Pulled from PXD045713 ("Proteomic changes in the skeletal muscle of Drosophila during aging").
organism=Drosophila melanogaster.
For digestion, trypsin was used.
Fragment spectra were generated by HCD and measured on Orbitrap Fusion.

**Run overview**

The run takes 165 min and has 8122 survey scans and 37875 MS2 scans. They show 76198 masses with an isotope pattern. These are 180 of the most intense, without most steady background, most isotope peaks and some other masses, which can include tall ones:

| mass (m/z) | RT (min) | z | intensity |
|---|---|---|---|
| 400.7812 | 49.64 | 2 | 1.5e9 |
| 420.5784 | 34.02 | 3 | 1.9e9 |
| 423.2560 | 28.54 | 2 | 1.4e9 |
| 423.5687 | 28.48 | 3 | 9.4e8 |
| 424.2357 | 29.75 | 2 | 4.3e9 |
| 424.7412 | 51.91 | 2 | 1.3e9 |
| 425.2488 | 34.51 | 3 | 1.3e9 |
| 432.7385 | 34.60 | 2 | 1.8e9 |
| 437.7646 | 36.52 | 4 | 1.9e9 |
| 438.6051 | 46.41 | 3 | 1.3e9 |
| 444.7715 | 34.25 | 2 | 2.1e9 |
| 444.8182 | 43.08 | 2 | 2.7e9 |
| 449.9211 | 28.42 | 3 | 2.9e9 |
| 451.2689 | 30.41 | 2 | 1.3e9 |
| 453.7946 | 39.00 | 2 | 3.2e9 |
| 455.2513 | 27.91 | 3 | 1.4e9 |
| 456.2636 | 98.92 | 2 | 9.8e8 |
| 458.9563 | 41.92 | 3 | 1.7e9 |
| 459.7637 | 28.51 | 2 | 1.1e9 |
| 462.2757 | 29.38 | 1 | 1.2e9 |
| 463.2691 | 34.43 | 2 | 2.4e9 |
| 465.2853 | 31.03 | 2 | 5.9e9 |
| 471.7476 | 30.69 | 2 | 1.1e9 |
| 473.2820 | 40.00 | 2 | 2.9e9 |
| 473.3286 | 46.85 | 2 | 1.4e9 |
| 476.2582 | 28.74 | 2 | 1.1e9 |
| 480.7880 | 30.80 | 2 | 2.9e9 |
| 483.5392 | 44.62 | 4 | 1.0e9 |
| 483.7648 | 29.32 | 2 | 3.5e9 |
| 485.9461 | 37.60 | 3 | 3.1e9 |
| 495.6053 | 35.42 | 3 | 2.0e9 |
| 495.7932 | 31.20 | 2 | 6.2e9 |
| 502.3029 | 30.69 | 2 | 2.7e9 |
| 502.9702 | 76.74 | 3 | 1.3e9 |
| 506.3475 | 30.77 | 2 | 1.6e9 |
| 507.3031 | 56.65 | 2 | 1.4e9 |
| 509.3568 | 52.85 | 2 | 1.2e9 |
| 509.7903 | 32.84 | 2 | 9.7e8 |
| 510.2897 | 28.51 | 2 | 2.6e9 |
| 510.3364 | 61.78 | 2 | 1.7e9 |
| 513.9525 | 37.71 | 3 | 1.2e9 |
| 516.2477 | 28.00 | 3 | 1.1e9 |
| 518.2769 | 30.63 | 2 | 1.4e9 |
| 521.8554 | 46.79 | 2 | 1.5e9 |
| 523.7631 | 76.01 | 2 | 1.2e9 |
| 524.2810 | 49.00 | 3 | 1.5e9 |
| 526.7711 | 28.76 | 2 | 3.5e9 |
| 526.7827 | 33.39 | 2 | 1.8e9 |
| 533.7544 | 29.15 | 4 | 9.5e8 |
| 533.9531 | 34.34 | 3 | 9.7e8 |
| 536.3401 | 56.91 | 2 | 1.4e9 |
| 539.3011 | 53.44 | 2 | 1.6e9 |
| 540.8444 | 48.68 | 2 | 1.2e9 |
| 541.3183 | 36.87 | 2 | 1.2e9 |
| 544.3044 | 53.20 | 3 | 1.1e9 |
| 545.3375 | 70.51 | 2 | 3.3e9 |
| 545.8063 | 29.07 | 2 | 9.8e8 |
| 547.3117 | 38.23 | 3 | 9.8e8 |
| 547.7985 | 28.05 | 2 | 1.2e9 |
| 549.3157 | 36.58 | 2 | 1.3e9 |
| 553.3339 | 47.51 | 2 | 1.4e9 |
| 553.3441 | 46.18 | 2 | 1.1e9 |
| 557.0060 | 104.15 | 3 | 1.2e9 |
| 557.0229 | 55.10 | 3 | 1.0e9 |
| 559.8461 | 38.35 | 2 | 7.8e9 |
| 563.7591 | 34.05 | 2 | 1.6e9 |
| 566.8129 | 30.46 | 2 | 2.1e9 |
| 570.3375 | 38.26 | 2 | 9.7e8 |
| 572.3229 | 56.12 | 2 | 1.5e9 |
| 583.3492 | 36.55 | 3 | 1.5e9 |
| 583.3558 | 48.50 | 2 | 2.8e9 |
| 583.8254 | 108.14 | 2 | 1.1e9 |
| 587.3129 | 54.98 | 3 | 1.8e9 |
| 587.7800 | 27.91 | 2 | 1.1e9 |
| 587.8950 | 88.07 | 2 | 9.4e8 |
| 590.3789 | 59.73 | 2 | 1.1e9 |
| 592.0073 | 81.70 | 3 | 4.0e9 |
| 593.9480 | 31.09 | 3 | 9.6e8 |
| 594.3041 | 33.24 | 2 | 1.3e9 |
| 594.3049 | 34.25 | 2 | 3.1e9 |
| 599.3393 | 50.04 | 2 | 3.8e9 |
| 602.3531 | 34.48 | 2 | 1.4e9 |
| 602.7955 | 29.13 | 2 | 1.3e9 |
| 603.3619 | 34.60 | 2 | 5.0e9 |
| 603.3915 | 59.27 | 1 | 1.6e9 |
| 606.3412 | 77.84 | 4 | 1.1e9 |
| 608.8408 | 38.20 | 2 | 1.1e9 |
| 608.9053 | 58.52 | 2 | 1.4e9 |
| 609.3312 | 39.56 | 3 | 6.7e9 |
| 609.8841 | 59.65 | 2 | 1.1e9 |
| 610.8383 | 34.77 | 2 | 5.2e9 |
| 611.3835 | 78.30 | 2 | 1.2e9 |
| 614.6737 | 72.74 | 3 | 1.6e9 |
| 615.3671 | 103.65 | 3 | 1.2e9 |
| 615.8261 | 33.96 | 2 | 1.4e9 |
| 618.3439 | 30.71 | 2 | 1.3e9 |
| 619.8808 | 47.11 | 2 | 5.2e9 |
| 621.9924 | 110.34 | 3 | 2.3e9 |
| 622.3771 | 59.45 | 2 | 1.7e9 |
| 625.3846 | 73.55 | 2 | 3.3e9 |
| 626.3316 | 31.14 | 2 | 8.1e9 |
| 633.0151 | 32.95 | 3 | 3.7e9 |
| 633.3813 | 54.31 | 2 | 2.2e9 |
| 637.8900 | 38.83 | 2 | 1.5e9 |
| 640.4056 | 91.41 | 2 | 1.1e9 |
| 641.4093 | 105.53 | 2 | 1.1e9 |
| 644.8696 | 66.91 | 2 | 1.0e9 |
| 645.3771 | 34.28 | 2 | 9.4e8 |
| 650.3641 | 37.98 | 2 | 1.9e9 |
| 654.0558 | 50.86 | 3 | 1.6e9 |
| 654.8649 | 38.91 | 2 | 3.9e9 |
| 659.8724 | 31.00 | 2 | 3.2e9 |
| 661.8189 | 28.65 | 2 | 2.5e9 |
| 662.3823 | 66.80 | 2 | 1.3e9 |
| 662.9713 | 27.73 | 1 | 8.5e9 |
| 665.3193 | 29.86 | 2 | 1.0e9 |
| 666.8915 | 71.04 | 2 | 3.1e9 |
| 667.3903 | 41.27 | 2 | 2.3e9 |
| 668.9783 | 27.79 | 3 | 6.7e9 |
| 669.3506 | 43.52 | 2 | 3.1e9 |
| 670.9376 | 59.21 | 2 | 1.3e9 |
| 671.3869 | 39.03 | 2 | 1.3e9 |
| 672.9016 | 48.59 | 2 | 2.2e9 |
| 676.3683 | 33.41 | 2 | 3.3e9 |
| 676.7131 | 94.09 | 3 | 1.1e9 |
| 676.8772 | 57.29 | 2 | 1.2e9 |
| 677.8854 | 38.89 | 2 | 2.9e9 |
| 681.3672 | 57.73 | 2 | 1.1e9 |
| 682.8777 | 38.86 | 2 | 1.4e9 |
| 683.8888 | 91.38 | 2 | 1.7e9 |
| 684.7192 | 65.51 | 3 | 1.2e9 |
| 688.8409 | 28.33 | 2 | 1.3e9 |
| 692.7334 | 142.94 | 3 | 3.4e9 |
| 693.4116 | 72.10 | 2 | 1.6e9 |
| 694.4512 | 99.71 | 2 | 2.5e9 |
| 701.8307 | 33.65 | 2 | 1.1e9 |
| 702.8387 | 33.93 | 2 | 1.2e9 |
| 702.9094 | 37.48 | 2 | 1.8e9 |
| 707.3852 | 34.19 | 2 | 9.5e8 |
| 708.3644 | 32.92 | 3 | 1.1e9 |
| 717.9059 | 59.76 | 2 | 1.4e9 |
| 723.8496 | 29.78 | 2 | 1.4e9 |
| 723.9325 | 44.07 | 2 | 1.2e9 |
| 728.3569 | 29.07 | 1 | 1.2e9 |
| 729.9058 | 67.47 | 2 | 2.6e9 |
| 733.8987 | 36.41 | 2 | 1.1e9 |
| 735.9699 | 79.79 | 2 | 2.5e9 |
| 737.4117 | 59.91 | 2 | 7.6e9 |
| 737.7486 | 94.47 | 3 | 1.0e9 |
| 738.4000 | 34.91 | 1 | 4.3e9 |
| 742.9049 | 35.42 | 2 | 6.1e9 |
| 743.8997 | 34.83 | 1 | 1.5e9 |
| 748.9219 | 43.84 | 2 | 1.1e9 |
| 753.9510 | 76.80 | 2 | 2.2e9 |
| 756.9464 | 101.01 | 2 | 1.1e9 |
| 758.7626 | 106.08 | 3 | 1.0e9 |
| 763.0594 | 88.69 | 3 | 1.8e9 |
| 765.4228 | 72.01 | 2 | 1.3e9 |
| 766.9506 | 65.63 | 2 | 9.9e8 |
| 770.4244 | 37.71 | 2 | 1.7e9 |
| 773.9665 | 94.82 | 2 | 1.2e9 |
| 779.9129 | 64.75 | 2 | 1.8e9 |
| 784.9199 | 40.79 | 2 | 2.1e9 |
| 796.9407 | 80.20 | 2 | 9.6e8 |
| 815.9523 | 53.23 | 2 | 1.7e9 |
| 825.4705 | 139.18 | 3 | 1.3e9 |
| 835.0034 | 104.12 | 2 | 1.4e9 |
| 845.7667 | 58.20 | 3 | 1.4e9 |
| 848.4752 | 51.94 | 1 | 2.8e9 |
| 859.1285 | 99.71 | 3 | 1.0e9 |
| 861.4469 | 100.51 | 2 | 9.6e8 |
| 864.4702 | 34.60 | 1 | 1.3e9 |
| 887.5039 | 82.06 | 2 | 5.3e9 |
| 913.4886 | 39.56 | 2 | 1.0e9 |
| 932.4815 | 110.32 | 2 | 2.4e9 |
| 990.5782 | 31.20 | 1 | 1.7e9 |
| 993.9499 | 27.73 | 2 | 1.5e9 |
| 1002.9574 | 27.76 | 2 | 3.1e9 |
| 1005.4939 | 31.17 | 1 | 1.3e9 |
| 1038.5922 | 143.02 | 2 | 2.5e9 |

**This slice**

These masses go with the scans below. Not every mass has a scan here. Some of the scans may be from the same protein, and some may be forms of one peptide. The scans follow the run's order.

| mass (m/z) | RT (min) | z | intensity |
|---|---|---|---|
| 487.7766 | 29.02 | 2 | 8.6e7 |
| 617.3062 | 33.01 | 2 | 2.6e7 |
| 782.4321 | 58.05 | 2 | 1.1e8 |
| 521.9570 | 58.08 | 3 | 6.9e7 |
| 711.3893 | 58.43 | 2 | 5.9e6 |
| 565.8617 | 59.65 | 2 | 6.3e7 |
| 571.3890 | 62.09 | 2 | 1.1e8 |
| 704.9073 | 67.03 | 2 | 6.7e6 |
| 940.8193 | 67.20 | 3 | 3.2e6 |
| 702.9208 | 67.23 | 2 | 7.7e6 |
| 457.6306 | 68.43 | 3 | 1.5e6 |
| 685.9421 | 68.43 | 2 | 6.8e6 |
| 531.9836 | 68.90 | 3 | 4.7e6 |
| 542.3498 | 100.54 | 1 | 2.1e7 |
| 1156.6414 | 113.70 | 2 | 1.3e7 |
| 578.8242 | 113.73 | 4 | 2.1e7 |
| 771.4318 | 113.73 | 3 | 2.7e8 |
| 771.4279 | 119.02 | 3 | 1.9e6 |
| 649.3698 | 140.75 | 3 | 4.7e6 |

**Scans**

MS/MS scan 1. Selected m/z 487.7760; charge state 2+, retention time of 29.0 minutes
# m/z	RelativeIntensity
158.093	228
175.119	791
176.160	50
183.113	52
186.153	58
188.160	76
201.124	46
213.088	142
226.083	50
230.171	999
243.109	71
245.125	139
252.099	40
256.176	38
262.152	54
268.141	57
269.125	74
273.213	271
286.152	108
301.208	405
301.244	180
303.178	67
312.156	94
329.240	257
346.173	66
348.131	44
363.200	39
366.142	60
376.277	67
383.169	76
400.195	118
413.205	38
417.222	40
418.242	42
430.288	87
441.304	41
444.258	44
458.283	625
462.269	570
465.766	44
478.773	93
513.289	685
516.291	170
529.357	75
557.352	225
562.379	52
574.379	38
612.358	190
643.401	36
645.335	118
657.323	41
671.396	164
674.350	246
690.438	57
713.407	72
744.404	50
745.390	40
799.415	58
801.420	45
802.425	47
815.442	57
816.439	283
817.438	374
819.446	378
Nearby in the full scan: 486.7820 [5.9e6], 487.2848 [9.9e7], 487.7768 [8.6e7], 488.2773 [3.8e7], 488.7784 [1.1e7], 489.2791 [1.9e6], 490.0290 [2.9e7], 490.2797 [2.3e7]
Fragment matches: [(175.119, "y1"), (262.152, "y2"), (363.200, "y3"), (462.269, "y4"), (674.350, "y6"), (301.208, "b1"), (513.289, "b3"), (612.358, "b4"), (713.407, "b5"), (158.093, "y1-17"), (245.125, "y2-17"), (346.173, "y3-17"), (444.258, "y4-18"), (657.323, "y6-17"), (273.213, "a1"), (478.773, "precursor-18(2+)"), (312.156, "int. PDV"), (413.205, "int. PDVT"), (230.171, "tag ion")]
What it could be:
1. [TMT6plex]-APDVTSR | confident

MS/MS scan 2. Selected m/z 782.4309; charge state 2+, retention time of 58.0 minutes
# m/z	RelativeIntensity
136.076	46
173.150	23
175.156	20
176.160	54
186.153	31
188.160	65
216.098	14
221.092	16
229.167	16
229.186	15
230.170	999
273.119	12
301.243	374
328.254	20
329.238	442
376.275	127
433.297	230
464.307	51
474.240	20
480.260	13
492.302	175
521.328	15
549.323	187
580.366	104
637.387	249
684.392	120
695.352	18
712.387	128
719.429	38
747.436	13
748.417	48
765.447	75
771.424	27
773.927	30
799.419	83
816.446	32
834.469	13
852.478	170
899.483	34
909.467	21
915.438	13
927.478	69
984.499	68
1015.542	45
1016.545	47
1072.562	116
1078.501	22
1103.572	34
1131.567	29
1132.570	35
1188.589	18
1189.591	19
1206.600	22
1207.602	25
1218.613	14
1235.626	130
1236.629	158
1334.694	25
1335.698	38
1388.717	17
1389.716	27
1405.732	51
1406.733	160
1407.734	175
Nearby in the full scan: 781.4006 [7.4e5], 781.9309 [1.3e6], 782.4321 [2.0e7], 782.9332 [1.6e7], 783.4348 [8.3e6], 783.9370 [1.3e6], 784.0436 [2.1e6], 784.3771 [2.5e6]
Fragment matches: [(376.275, "y1"), (433.297, "y2"), (580.366, "y3"), (637.387, "y4"), (765.447, "y5"), (852.478, "y6"), (1015.542, "y7"), (1072.562, "y8"), (1235.626, "y9"), (329.238, "b1"), (492.302, "b2"), (549.323, "b3"), (712.387, "b4"), (799.419, "b5"), (927.478, "b6"), (984.499, "b7"), (1131.567, "b8"), (1188.589, "b9"), (748.417, "y5-17"), (834.469, "y6-18"), (909.467, "b6-18"), (301.243, "a1"), (464.307, "a2"), (521.328, "a3"), (684.392, "a4"), (771.424, "a5"), (899.483, "a6"), (1103.572, "a8"), (216.098, "int. SQ"), (221.092, "int. YG"), (273.119, "int. SQG"), (136.076, "Y immonium"), (230.170, "tag ion"), (1016.545, "y7 M+1"), (1132.570, "b8 M+1"), (1189.591, "b9 M+1"), (1236.629, "y9 M+1")]
What it could be:
1. [TMT6plex]-VYGYSQGFGK[TMT6plex] | confident

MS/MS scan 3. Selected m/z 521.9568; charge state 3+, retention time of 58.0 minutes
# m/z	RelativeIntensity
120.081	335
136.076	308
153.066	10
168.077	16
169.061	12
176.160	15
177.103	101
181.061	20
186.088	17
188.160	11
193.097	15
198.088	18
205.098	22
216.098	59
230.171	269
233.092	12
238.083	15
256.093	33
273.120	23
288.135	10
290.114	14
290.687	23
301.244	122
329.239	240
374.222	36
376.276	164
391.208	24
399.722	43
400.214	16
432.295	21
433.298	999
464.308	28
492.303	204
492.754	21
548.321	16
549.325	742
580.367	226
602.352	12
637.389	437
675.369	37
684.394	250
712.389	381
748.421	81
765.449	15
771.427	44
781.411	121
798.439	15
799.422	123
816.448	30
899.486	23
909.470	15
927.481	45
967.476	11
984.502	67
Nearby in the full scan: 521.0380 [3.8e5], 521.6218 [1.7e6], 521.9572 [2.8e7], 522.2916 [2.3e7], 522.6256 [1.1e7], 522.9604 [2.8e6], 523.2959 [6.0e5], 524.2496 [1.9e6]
Same neutral mass as scan 2, at another charge and at about the same time. The peaks in common include that scan's b5, b6, b7, y1, y2, y3, y4 and y5.
Fragment matches: [(376.276, "y1"), (433.298, "y2"), (580.367, "y3"), (290.687, "y3(2+)"), (637.389, "y4"), (765.449, "y5"), (329.239, "b1"), (492.303, "b2"), (549.325, "b3"), (712.389, "b4"), (799.422, "b5"), (927.481, "b6"), (984.502, "b7"), (748.421, "y5-17"), (781.411, "b5-18"), (909.470, "b6-18"), (967.476, "b7-17"), (301.244, "a1"), (464.308, "a2"), (684.394, "a4"), (771.427, "a5"), (899.486, "a6"), (177.103, "int. GF-28"), (186.088, "int. QG"), (198.088, "int. SQ-18"), (205.098, "int. GF"), (216.098, "int. SQ"), (273.120, "int. SQG"), (120.081, "F immonium"), (136.076, "Y immonium"), (230.171, "tag ion")]
What it could be:
1. [TMT6plex]-VYGYSQGFGK[TMT6plex] | confident

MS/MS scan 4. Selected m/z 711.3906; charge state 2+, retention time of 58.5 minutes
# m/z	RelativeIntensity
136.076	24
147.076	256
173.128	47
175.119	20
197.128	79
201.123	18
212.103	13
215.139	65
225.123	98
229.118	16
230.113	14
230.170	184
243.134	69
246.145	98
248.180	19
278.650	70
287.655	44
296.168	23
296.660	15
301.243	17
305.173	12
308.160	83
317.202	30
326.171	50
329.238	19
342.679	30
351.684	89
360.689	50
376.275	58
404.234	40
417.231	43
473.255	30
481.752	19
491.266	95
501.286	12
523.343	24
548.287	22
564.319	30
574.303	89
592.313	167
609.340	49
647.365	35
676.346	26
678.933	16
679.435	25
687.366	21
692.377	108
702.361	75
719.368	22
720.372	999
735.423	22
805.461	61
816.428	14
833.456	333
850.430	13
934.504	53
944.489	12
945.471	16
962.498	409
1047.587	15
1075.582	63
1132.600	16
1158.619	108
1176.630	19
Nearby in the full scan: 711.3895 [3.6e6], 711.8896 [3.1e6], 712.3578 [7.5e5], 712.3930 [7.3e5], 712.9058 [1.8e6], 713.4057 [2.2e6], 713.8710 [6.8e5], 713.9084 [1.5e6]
Fragment matches: [(147.076, "y1"), (246.145, "y2"), (317.202, "b1"), (404.234, "b2"), (491.266, "b3"), (592.313, "b4"), (720.372, "b5"), (833.456, "b6"), (962.498, "b7"), (1075.582, "b8"), (1176.630, "b9"), (229.118, "y2-17"), (473.255, "b3-18"), (574.303, "b4-18"), (702.361, "b5-18"), (816.428, "b6-17"), (944.489, "b7-18"), (945.471, "b7-17"), (1158.619, "b9-18"), (564.319, "a4"), (692.377, "a5"), (805.461, "a6"), (934.504, "a7"), (1047.587, "a8"), (173.128, "int. TV-28"), (197.128, "int. LT-18"), (201.123, "int. TV"), (212.103, "int. TQ-18"), (215.139, "int. LT"), (225.123, "int. IE-18"), (230.113, "int. TQ"), (243.134, "int. IE"), (230.170, "tag ion")]
What it could be:
1. [TMT6plex]-SSSTQIELTVQ | confident

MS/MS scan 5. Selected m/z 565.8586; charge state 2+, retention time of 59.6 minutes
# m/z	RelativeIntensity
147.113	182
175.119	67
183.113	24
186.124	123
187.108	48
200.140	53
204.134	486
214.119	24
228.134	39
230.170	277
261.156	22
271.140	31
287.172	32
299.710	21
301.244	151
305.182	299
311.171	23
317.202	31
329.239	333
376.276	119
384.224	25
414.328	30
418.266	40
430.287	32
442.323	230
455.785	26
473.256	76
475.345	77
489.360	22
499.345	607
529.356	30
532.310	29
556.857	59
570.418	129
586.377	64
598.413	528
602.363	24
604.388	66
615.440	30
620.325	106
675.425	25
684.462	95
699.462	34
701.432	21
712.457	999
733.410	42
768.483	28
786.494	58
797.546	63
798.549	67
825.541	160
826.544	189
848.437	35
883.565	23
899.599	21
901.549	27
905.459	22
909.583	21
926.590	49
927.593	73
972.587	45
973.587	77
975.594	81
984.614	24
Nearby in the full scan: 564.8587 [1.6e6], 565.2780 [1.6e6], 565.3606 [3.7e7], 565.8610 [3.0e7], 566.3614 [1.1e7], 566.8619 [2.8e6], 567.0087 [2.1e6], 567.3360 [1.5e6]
Fragment matches: [(175.119, "y1"), (602.363, "y6"), (701.432, "y7"), (317.202, "b1"), (430.287, "b2"), (529.356, "b3"), (586.377, "b4"), (699.462, "b5"), (786.494, "b6"), (768.483, "b6-18"), (556.857, "precursor-18(2+)"), (230.170, "tag ion")]
What it could be:
1. [TMT6plex]-SLVGLSVAR | fairly confident

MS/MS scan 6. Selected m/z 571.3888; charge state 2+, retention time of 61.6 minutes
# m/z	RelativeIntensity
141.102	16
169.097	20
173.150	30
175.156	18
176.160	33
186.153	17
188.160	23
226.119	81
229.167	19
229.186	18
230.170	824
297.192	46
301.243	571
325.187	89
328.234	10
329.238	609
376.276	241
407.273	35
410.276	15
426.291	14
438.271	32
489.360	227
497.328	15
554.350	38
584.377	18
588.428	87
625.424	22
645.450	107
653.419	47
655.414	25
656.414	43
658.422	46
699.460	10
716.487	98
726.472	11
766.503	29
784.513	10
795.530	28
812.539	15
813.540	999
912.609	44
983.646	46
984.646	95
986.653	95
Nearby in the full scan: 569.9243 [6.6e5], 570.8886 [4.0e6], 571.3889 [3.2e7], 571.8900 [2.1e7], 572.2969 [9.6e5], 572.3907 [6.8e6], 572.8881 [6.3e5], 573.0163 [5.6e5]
Fragment matches: [(376.276, "y1"), (489.360, "y2"), (588.428, "y3"), (645.450, "y4"), (716.487, "y5"), (813.540, "y6"), (407.273, "y6(2+)"), (329.238, "b1"), (426.291, "b2"), (497.328, "b3"), (554.350, "b4"), (653.419, "b5"), (766.503, "b6"), (699.460, "y5-17"), (301.243, "a1"), (625.424, "a5"), (141.102, "int. PA-28"), (169.097, "int. PA"), (226.119, "int. PAG"), (325.187, "int. PAGV"), (438.271, "int. PAGVL"), (230.170, "tag ion")]
What it could be:
1. [TMT6plex]-VPAGVLK[TMT6plex] | confident

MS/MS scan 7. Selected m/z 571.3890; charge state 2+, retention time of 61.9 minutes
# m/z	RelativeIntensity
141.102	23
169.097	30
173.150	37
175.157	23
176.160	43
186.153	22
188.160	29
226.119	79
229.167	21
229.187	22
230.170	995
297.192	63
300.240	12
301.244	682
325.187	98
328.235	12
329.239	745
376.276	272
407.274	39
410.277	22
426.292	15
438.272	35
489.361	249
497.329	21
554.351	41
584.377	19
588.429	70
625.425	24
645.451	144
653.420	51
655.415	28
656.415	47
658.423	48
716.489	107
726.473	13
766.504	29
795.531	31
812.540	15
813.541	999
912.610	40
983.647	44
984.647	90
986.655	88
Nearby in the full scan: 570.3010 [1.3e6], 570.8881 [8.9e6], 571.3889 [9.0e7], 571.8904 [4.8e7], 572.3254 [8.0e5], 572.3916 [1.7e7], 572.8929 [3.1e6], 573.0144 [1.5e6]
The same precursor as scan 6 and at about the same time. Shared peaks include scan 6's b6, y1, y2, y3, y4, y5, y6 and y6(2+).
Fragment matches: [(376.276, "y1"), (489.361, "y2"), (588.429, "y3"), (645.451, "y4"), (716.489, "y5"), (813.541, "y6"), (407.274, "y6(2+)"), (329.239, "b1"), (426.292, "b2"), (497.329, "b3"), (554.351, "b4"), (653.420, "b5"), (766.504, "b6"), (301.244, "a1"), (625.425, "a5"), (141.102, "int. PA-28"), (169.097, "int. PA"), (226.119, "int. PAG"), (325.187, "int. PAGV"), (438.272, "int. PAGVL"), (230.170, "tag ion")]
What it could be:
1. [TMT6plex]-VPAGVLK[TMT6plex] | confident

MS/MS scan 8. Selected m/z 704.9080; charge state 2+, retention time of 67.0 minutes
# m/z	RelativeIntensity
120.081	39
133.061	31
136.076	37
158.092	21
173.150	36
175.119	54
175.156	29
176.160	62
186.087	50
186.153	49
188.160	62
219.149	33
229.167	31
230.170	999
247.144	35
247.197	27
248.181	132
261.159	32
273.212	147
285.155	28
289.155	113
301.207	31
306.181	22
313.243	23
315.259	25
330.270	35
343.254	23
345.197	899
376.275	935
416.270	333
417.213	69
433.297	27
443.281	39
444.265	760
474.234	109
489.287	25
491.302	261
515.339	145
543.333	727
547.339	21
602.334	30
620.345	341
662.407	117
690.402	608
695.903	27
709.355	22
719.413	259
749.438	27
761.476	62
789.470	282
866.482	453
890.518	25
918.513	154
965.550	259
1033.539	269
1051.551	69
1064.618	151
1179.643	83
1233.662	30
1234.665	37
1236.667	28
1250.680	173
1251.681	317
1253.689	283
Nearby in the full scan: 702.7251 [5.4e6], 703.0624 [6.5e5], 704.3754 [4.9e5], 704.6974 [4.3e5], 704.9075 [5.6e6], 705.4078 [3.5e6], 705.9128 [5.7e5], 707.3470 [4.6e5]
Fragment matches: [(376.275, "y1"), (491.302, "y2"), (620.345, "y3"), (719.413, "y4"), (866.482, "y5"), (965.550, "y6"), (1064.618, "y7"), (345.197, "b1"), (444.265, "b2"), (543.333, "b3"), (690.402, "b4"), (789.470, "b5"), (918.513, "b6"), (1033.539, "b7"), (602.334, "y3-18"), (416.270, "a2"), (515.339, "a3"), (662.407, "a4"), (761.476, "a5"), (890.518, "a6"), (695.903, "precursor-18(2+)"), (219.149, "int. VF-28"), (247.144, "int. VF"), (120.081, "F immonium"), (230.170, "tag ion")]
What it could be:
1. [TMT6plex]-DVVFVEDK[TMT6plex] | confident

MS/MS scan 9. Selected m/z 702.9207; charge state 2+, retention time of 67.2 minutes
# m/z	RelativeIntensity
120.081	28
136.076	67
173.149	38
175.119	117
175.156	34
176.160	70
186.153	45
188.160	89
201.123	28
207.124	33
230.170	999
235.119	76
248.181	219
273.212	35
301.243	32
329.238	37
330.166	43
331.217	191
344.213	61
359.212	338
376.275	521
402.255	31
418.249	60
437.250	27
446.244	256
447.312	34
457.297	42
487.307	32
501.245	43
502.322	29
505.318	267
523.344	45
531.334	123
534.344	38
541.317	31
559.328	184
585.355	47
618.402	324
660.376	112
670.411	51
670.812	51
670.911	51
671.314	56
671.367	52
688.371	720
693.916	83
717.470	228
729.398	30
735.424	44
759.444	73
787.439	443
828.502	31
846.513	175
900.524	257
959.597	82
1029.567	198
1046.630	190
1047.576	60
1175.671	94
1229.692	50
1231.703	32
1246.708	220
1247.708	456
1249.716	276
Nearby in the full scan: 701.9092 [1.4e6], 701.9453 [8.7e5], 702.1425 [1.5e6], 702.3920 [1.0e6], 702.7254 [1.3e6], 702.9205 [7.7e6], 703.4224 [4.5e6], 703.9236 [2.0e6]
Fragment matches: [(376.275, "y1"), (505.318, "y2"), (618.402, "y3"), (717.470, "y4"), (846.513, "y5"), (959.597, "y6"), (1046.630, "y7"), (359.212, "b1"), (446.244, "b2"), (559.328, "b3"), (688.371, "b4"), (787.439, "b5"), (900.524, "b6"), (1029.567, "b7"), (487.307, "y2-18"), (828.502, "y5-18"), (541.317, "b3-18"), (331.217, "a1"), (418.249, "a2"), (531.334, "a3"), (660.376, "a4"), (759.444, "a5"), (693.916, "precursor-18(2+)"), (201.123, "int. SL"), (330.166, "int. SLE"), (230.170, "tag ion")]
What it could be:
1. [TMT6plex]-ESLEVLEK[TMT6plex] | confident

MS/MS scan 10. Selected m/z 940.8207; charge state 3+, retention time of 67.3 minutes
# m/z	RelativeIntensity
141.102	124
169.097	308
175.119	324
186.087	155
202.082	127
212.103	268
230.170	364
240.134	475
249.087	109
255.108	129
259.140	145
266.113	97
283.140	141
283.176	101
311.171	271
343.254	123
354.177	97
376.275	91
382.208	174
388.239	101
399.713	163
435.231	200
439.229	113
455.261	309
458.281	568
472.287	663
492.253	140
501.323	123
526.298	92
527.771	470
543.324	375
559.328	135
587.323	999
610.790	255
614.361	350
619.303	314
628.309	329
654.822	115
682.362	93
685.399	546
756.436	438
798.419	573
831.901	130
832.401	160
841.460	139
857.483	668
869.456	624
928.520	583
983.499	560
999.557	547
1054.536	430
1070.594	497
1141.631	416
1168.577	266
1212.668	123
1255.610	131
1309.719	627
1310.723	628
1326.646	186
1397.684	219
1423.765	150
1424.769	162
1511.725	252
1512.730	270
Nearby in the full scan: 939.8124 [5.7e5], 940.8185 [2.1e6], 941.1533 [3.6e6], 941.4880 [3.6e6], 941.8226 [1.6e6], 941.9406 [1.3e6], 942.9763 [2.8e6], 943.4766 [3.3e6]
Fragment matches: [(175.119, "y1"), (472.287, "y4"), (543.324, "y5"), (614.361, "y6"), (685.399, "y7"), (756.436, "y8"), (857.483, "y9"), (928.520, "y10"), (999.557, "y11"), (1070.594, "y12"), (1141.631, "y13"), (1212.668, "y14"), (1309.719, "y15"), (1423.765, "y16"), (343.254, "b1"), (458.281, "b2"), (587.323, "b3"), (798.419, "b5"), (869.456, "b6"), (983.499, "b7"), (1054.536, "b8"), (1168.577, "b9"), (1255.610, "b10"), (1326.646, "b11"), (1397.684, "b12"), (1511.725, "b13"), (259.140, "y2-17"), (455.261, "y4-17"), (526.298, "y5-17"), (559.328, "a3"), (841.460, "a6"), (141.102, "int. PA-28"), (169.097, "int. PA"), (186.087, "int. NA"), (202.082, "int. NS"), (212.103, "int. PN"), (240.134, "int. PAA"), (283.140, "int. PNA"), (311.171, "int. PAAA"), (354.177, "int. AANP"), (382.208, "int. PAAAA"), (230.170, "tag ion"), (1310.723, "y15 M+1"), (1424.769, "y16 M+1"), (1512.730, "b13 M+1")]
What it could be:
1. [TMT6plex]-LDEPNANANSAANPAAAAATAAAAPVTR | confident

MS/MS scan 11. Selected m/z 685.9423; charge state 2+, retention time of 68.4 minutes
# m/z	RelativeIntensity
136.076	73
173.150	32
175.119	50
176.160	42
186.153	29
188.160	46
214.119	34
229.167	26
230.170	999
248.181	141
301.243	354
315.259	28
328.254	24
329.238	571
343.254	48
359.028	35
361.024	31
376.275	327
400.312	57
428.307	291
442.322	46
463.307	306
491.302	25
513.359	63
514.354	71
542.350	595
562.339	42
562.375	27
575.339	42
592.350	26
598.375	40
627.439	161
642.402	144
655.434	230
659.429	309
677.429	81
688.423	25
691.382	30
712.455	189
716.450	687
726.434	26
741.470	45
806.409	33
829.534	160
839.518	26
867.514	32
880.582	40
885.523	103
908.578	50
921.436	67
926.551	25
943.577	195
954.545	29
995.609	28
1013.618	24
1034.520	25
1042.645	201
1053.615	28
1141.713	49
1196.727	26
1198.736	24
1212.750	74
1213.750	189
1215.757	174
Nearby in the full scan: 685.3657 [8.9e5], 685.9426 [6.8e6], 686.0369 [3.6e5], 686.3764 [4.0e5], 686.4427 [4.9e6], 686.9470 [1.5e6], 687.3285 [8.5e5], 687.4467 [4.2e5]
Fragment matches: [(376.275, "y1"), (463.307, "y2"), (562.375, "y3"), (659.429, "y4"), (716.450, "y5"), (829.534, "y6"), (943.577, "y7"), (1042.645, "y8"), (329.238, "b1"), (428.307, "b2"), (542.350, "b3"), (655.434, "b4"), (712.455, "b5"), (908.578, "b7"), (995.609, "b8"), (642.402, "y4-17"), (926.551, "y7-17"), (301.243, "a1"), (400.312, "a2"), (514.354, "a3"), (627.439, "a4"), (880.582, "a7"), (677.429, "precursor-17(2+)"), (214.119, "int. VN"), (230.170, "tag ion")]
What it could be:
1. [TMT6plex]-VVNIGPVSK[TMT6plex] | confident

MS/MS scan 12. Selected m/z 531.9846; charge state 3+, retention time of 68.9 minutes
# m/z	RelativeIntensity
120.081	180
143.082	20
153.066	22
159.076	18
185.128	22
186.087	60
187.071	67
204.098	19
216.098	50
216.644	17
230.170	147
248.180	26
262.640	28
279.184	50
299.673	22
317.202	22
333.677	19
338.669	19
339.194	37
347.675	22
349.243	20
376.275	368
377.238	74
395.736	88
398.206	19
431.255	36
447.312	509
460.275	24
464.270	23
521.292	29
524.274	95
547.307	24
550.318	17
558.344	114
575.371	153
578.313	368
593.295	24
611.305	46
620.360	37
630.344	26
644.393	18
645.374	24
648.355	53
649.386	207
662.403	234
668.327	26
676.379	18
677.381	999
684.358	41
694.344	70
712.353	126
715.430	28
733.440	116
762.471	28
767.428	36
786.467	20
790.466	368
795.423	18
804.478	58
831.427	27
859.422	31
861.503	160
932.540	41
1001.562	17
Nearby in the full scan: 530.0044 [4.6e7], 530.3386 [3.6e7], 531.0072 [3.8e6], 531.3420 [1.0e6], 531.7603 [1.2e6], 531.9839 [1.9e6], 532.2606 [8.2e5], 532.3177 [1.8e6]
Fragment matches: [(376.275, "y1"), (447.312, "y2"), (575.371, "y3"), (662.403, "y4"), (733.440, "y5"), (804.478, "y6"), (317.202, "b1"), (464.270, "b2"), (521.292, "b3"), (578.313, "b4"), (677.381, "b5"), (790.466, "b6"), (861.503, "b7"), (932.540, "b8"), (558.344, "y3-17"), (644.393, "y4-18"), (645.374, "y4-17"), (715.430, "y5-18"), (786.467, "y6-18"), (1001.562, "b9-18"), (550.318, "a4"), (649.386, "a5"), (762.471, "a6"), (143.082, "int. AA"), (159.076, "int. AS"), (185.128, "int. LA"), (216.098, "int. SQ"), (120.081, "F immonium"), (230.170, "tag ion")]
What it could be:
1. [TMT6plex]-SFGGVLAASQAK[TMT6plex] | confident

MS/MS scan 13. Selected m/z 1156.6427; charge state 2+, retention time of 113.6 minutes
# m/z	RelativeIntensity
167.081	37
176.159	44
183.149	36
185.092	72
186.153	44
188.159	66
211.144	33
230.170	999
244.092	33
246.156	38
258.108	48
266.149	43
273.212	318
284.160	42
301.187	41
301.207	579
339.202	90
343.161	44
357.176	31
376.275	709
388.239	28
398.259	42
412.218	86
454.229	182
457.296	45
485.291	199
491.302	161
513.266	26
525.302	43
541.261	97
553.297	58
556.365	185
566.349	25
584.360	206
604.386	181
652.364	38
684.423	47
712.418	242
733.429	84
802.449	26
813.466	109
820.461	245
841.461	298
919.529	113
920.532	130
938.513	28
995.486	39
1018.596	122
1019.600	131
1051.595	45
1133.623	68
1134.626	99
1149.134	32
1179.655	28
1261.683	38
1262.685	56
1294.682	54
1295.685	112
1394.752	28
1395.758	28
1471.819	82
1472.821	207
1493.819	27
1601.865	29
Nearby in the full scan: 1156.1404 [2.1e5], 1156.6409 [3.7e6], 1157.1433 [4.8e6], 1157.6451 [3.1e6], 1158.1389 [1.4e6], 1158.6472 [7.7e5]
Fragment matches: [(376.275, "y1"), (491.302, "y2"), (604.386, "y3"), (733.429, "y4"), (820.461, "y5"), (919.529, "y6"), (1018.596, "y7"), (1133.623, "y8"), (1261.683, "y9"), (1471.819, "y11"), (301.207, "b1"), (398.259, "b2"), (485.291, "b3"), (584.360, "b4"), (712.418, "b5"), (841.461, "b6"), (938.513, "b7"), (1051.595, "b8"), (1179.655, "b9"), (1294.682, "b10"), (802.449, "y5-18"), (566.349, "b4-18"), (273.212, "a1"), (457.296, "a3"), (556.365, "a4"), (684.423, "a5"), (813.466, "a6"), (167.081, "int. PS-18"), (183.149, "int. PL-28"), (185.092, "int. PS"), (211.144, "int. PL"), (244.092, "int. QD"), (258.108, "int. QE"), (266.149, "int. PSV-18"), (284.160, "int. PSV"), (339.202, "int. PLQ"), (343.161, "int. QDV"), (357.176, "int. VQE"), (412.218, "int. PSVQ"), (454.229, "int. VQEP"), (541.261, "int. PSVQE"), (553.297, "int. PLQDV"), (652.364, "int. PLQDVV"), (230.170, "tag ion"), (920.532, "y6 M+1"), (1019.600, "y7 M+1"), (1262.685, "y9 M+1")]
What it could be:
1. [TMT6plex]-APSVQEPLQDVVSELDK[TMT6plex] | confident

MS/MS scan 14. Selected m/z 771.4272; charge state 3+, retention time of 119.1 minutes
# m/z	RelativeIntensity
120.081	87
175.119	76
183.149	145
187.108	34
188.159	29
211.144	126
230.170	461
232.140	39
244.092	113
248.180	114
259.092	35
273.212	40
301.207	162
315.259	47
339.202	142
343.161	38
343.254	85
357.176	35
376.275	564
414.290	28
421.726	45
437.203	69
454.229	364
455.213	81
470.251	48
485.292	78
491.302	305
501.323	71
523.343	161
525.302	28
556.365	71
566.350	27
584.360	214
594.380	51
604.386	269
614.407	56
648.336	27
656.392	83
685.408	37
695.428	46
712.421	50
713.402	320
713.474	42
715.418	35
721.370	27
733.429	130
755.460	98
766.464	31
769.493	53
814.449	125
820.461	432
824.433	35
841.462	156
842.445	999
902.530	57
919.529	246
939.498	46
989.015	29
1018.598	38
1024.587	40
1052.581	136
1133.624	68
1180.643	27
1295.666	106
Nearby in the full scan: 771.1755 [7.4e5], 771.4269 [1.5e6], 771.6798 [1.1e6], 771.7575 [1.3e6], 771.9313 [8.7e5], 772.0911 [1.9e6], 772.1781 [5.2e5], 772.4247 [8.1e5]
Same neutral mass as scan 13, in a different charge state, but 6 min later. Recurring here: that scan's y1, y2, y3, y4, y5, y6, y7 and y8.
Fragment matches: [(376.275, "y1"), (491.302, "y2"), (604.386, "y3"), (733.429, "y4"), (820.461, "y5"), (919.529, "y6"), (1018.598, "y7"), (1133.624, "y8"), (301.207, "b1"), (485.292, "b3"), (584.360, "b4"), (712.421, "b5"), (841.462, "b6"), (715.418, "y4-18"), (566.350, "b4-18"), (824.433, "b6-17"), (273.212, "a1"), (556.365, "a4"), (339.202, "int. PLQ"), (343.161, "int. QDV"), (357.176, "int. VQE"), (454.229, "int. VQEP"), (230.170, "tag ion")]
What it could be:
1. [TMT6plex]-APSVQEPLQDVVSELDK[TMT6plex] | confident

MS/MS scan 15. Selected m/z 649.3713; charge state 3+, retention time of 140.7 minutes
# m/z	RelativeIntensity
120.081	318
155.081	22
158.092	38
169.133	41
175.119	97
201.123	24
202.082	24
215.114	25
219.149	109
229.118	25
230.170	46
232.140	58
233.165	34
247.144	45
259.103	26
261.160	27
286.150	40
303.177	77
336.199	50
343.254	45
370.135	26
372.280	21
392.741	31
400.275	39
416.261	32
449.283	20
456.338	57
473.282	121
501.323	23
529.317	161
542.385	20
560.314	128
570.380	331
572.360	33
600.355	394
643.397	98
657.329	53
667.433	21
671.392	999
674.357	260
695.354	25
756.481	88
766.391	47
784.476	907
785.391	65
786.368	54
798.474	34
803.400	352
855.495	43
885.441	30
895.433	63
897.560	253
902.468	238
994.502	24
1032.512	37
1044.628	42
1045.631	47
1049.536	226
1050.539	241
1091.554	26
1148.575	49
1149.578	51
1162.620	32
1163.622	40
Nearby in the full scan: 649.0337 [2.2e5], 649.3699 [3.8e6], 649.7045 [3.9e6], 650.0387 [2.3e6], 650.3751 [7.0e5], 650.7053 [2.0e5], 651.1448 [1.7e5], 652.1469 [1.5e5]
Fragment matches: [(175.119, "y1"), (232.140, "y2"), (303.177, "y3"), (416.261, "y4"), (473.282, "y5"), (560.314, "y6"), (674.357, "y7"), (803.400, "y8"), (902.468, "y9"), (1049.536, "y10"), (1162.620, "y11"), (400.275, "b2"), (529.317, "b3"), (600.355, "b4"), (671.392, "b5"), (784.476, "b6"), (897.560, "b7"), (1044.628, "b8"), (158.092, "y1-17"), (215.114, "y2-17"), (286.150, "y3-17"), (657.329, "y7-17"), (785.391, "y8-18"), (786.368, "y8-17"), (885.441, "y9-17"), (1032.512, "y10-17"), (372.280, "a2"), (501.323, "a3"), (572.360, "a4"), (643.397, "a5"), (756.481, "a6"), (201.123, "int. VE-28"), (202.082, "int. NS"), (219.149, "int. FV-28"), (229.118, "int. VE"), (233.165, "int. IF-28"), (247.144, "int. FV"), (259.103, "int. NSG"), (261.160, "int. IF"), (120.081, "F immonium"), (230.170, "tag ion"), (1045.631, "b8 M+1"), (1050.539, "y10 M+1"), (1163.622, "y11 M+1")]
What it could be:
1. [TMT6plex]-GLEAALIFVENSGLAGR | confident

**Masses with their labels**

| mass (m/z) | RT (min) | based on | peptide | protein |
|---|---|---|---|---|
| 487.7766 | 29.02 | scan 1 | [TMT6plex]-APDVTSR | sls |
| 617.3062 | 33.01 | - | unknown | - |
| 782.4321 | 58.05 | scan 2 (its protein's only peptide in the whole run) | [TMT6plex]-VYGYSQGFGK[TMT6plex] | janA (rests on one peptide) |
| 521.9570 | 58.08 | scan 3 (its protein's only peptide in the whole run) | [TMT6plex]-VYGYSQGFGK[TMT6plex] | janA (rests on one peptide) |
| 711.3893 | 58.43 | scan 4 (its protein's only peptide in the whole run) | [TMT6plex]-SSSTQIELTVQ | MESK2 (rests on one peptide) |
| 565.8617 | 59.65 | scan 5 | [TMT6plex]-SLVGLSVAR | hyd |
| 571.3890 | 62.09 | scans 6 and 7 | [TMT6plex]-VPAGVLK[TMT6plex] | sls |
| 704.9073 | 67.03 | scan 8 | [TMT6plex]-DVVFVEDK[TMT6plex] | hyd |
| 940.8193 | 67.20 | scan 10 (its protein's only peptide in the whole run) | [TMT6plex]-LDEPNANANSAANPAAAAATAAAAPVTR | Bap111 (rests on one peptide) |
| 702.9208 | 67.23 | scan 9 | [TMT6plex]-ESLEVLEK[TMT6plex] | msps |
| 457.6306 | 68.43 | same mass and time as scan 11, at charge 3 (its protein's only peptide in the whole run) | [TMT6plex]-VVNIGPVSK[TMT6plex] | Rcd1 (rests on one peptide) |
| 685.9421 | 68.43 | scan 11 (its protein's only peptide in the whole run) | [TMT6plex]-VVNIGPVSK[TMT6plex] | Rcd1 (rests on one peptide) |
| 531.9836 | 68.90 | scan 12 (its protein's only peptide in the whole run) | [TMT6plex]-SFGGVLAASQAK[TMT6plex] | hpo (rests on one peptide) |
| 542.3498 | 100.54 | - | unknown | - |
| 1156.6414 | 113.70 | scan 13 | [TMT6plex]-APSVQEPLQDVVSELDK[TMT6plex] | sls |
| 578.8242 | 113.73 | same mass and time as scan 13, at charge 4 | [TMT6plex]-APSVQEPLQDVVSELDK[TMT6plex] | sls |
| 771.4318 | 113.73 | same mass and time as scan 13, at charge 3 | [TMT6plex]-APSVQEPLQDVVSELDK[TMT6plex] | sls |
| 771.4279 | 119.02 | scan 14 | [TMT6plex]-APSVQEPLQDVVSELDK[TMT6plex] | sls |
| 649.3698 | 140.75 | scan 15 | [TMT6plex]-GLEAALIFVENSGLAGR | msps |

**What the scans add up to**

- Scans 1, 6, 7, 13 and 14: 3 peptides of Titin (sls, Q9I7U4). These scans cover residues 17472-17488, 17868-17874 and 18033-18039 of its 18141 residues.
- Scans 5 and 8: 2 peptides of E3 ubiquitin-protein ligase hyd (hyd, P51592). These scans cover residues 672-679 and 980-988 of its 2885 residues.
- Scans 9 and 15: 2 peptides of Protein mini spindles (msps, Q9VEZ3). These scans cover residues 68-84 and 297-304 of its 2042 residues.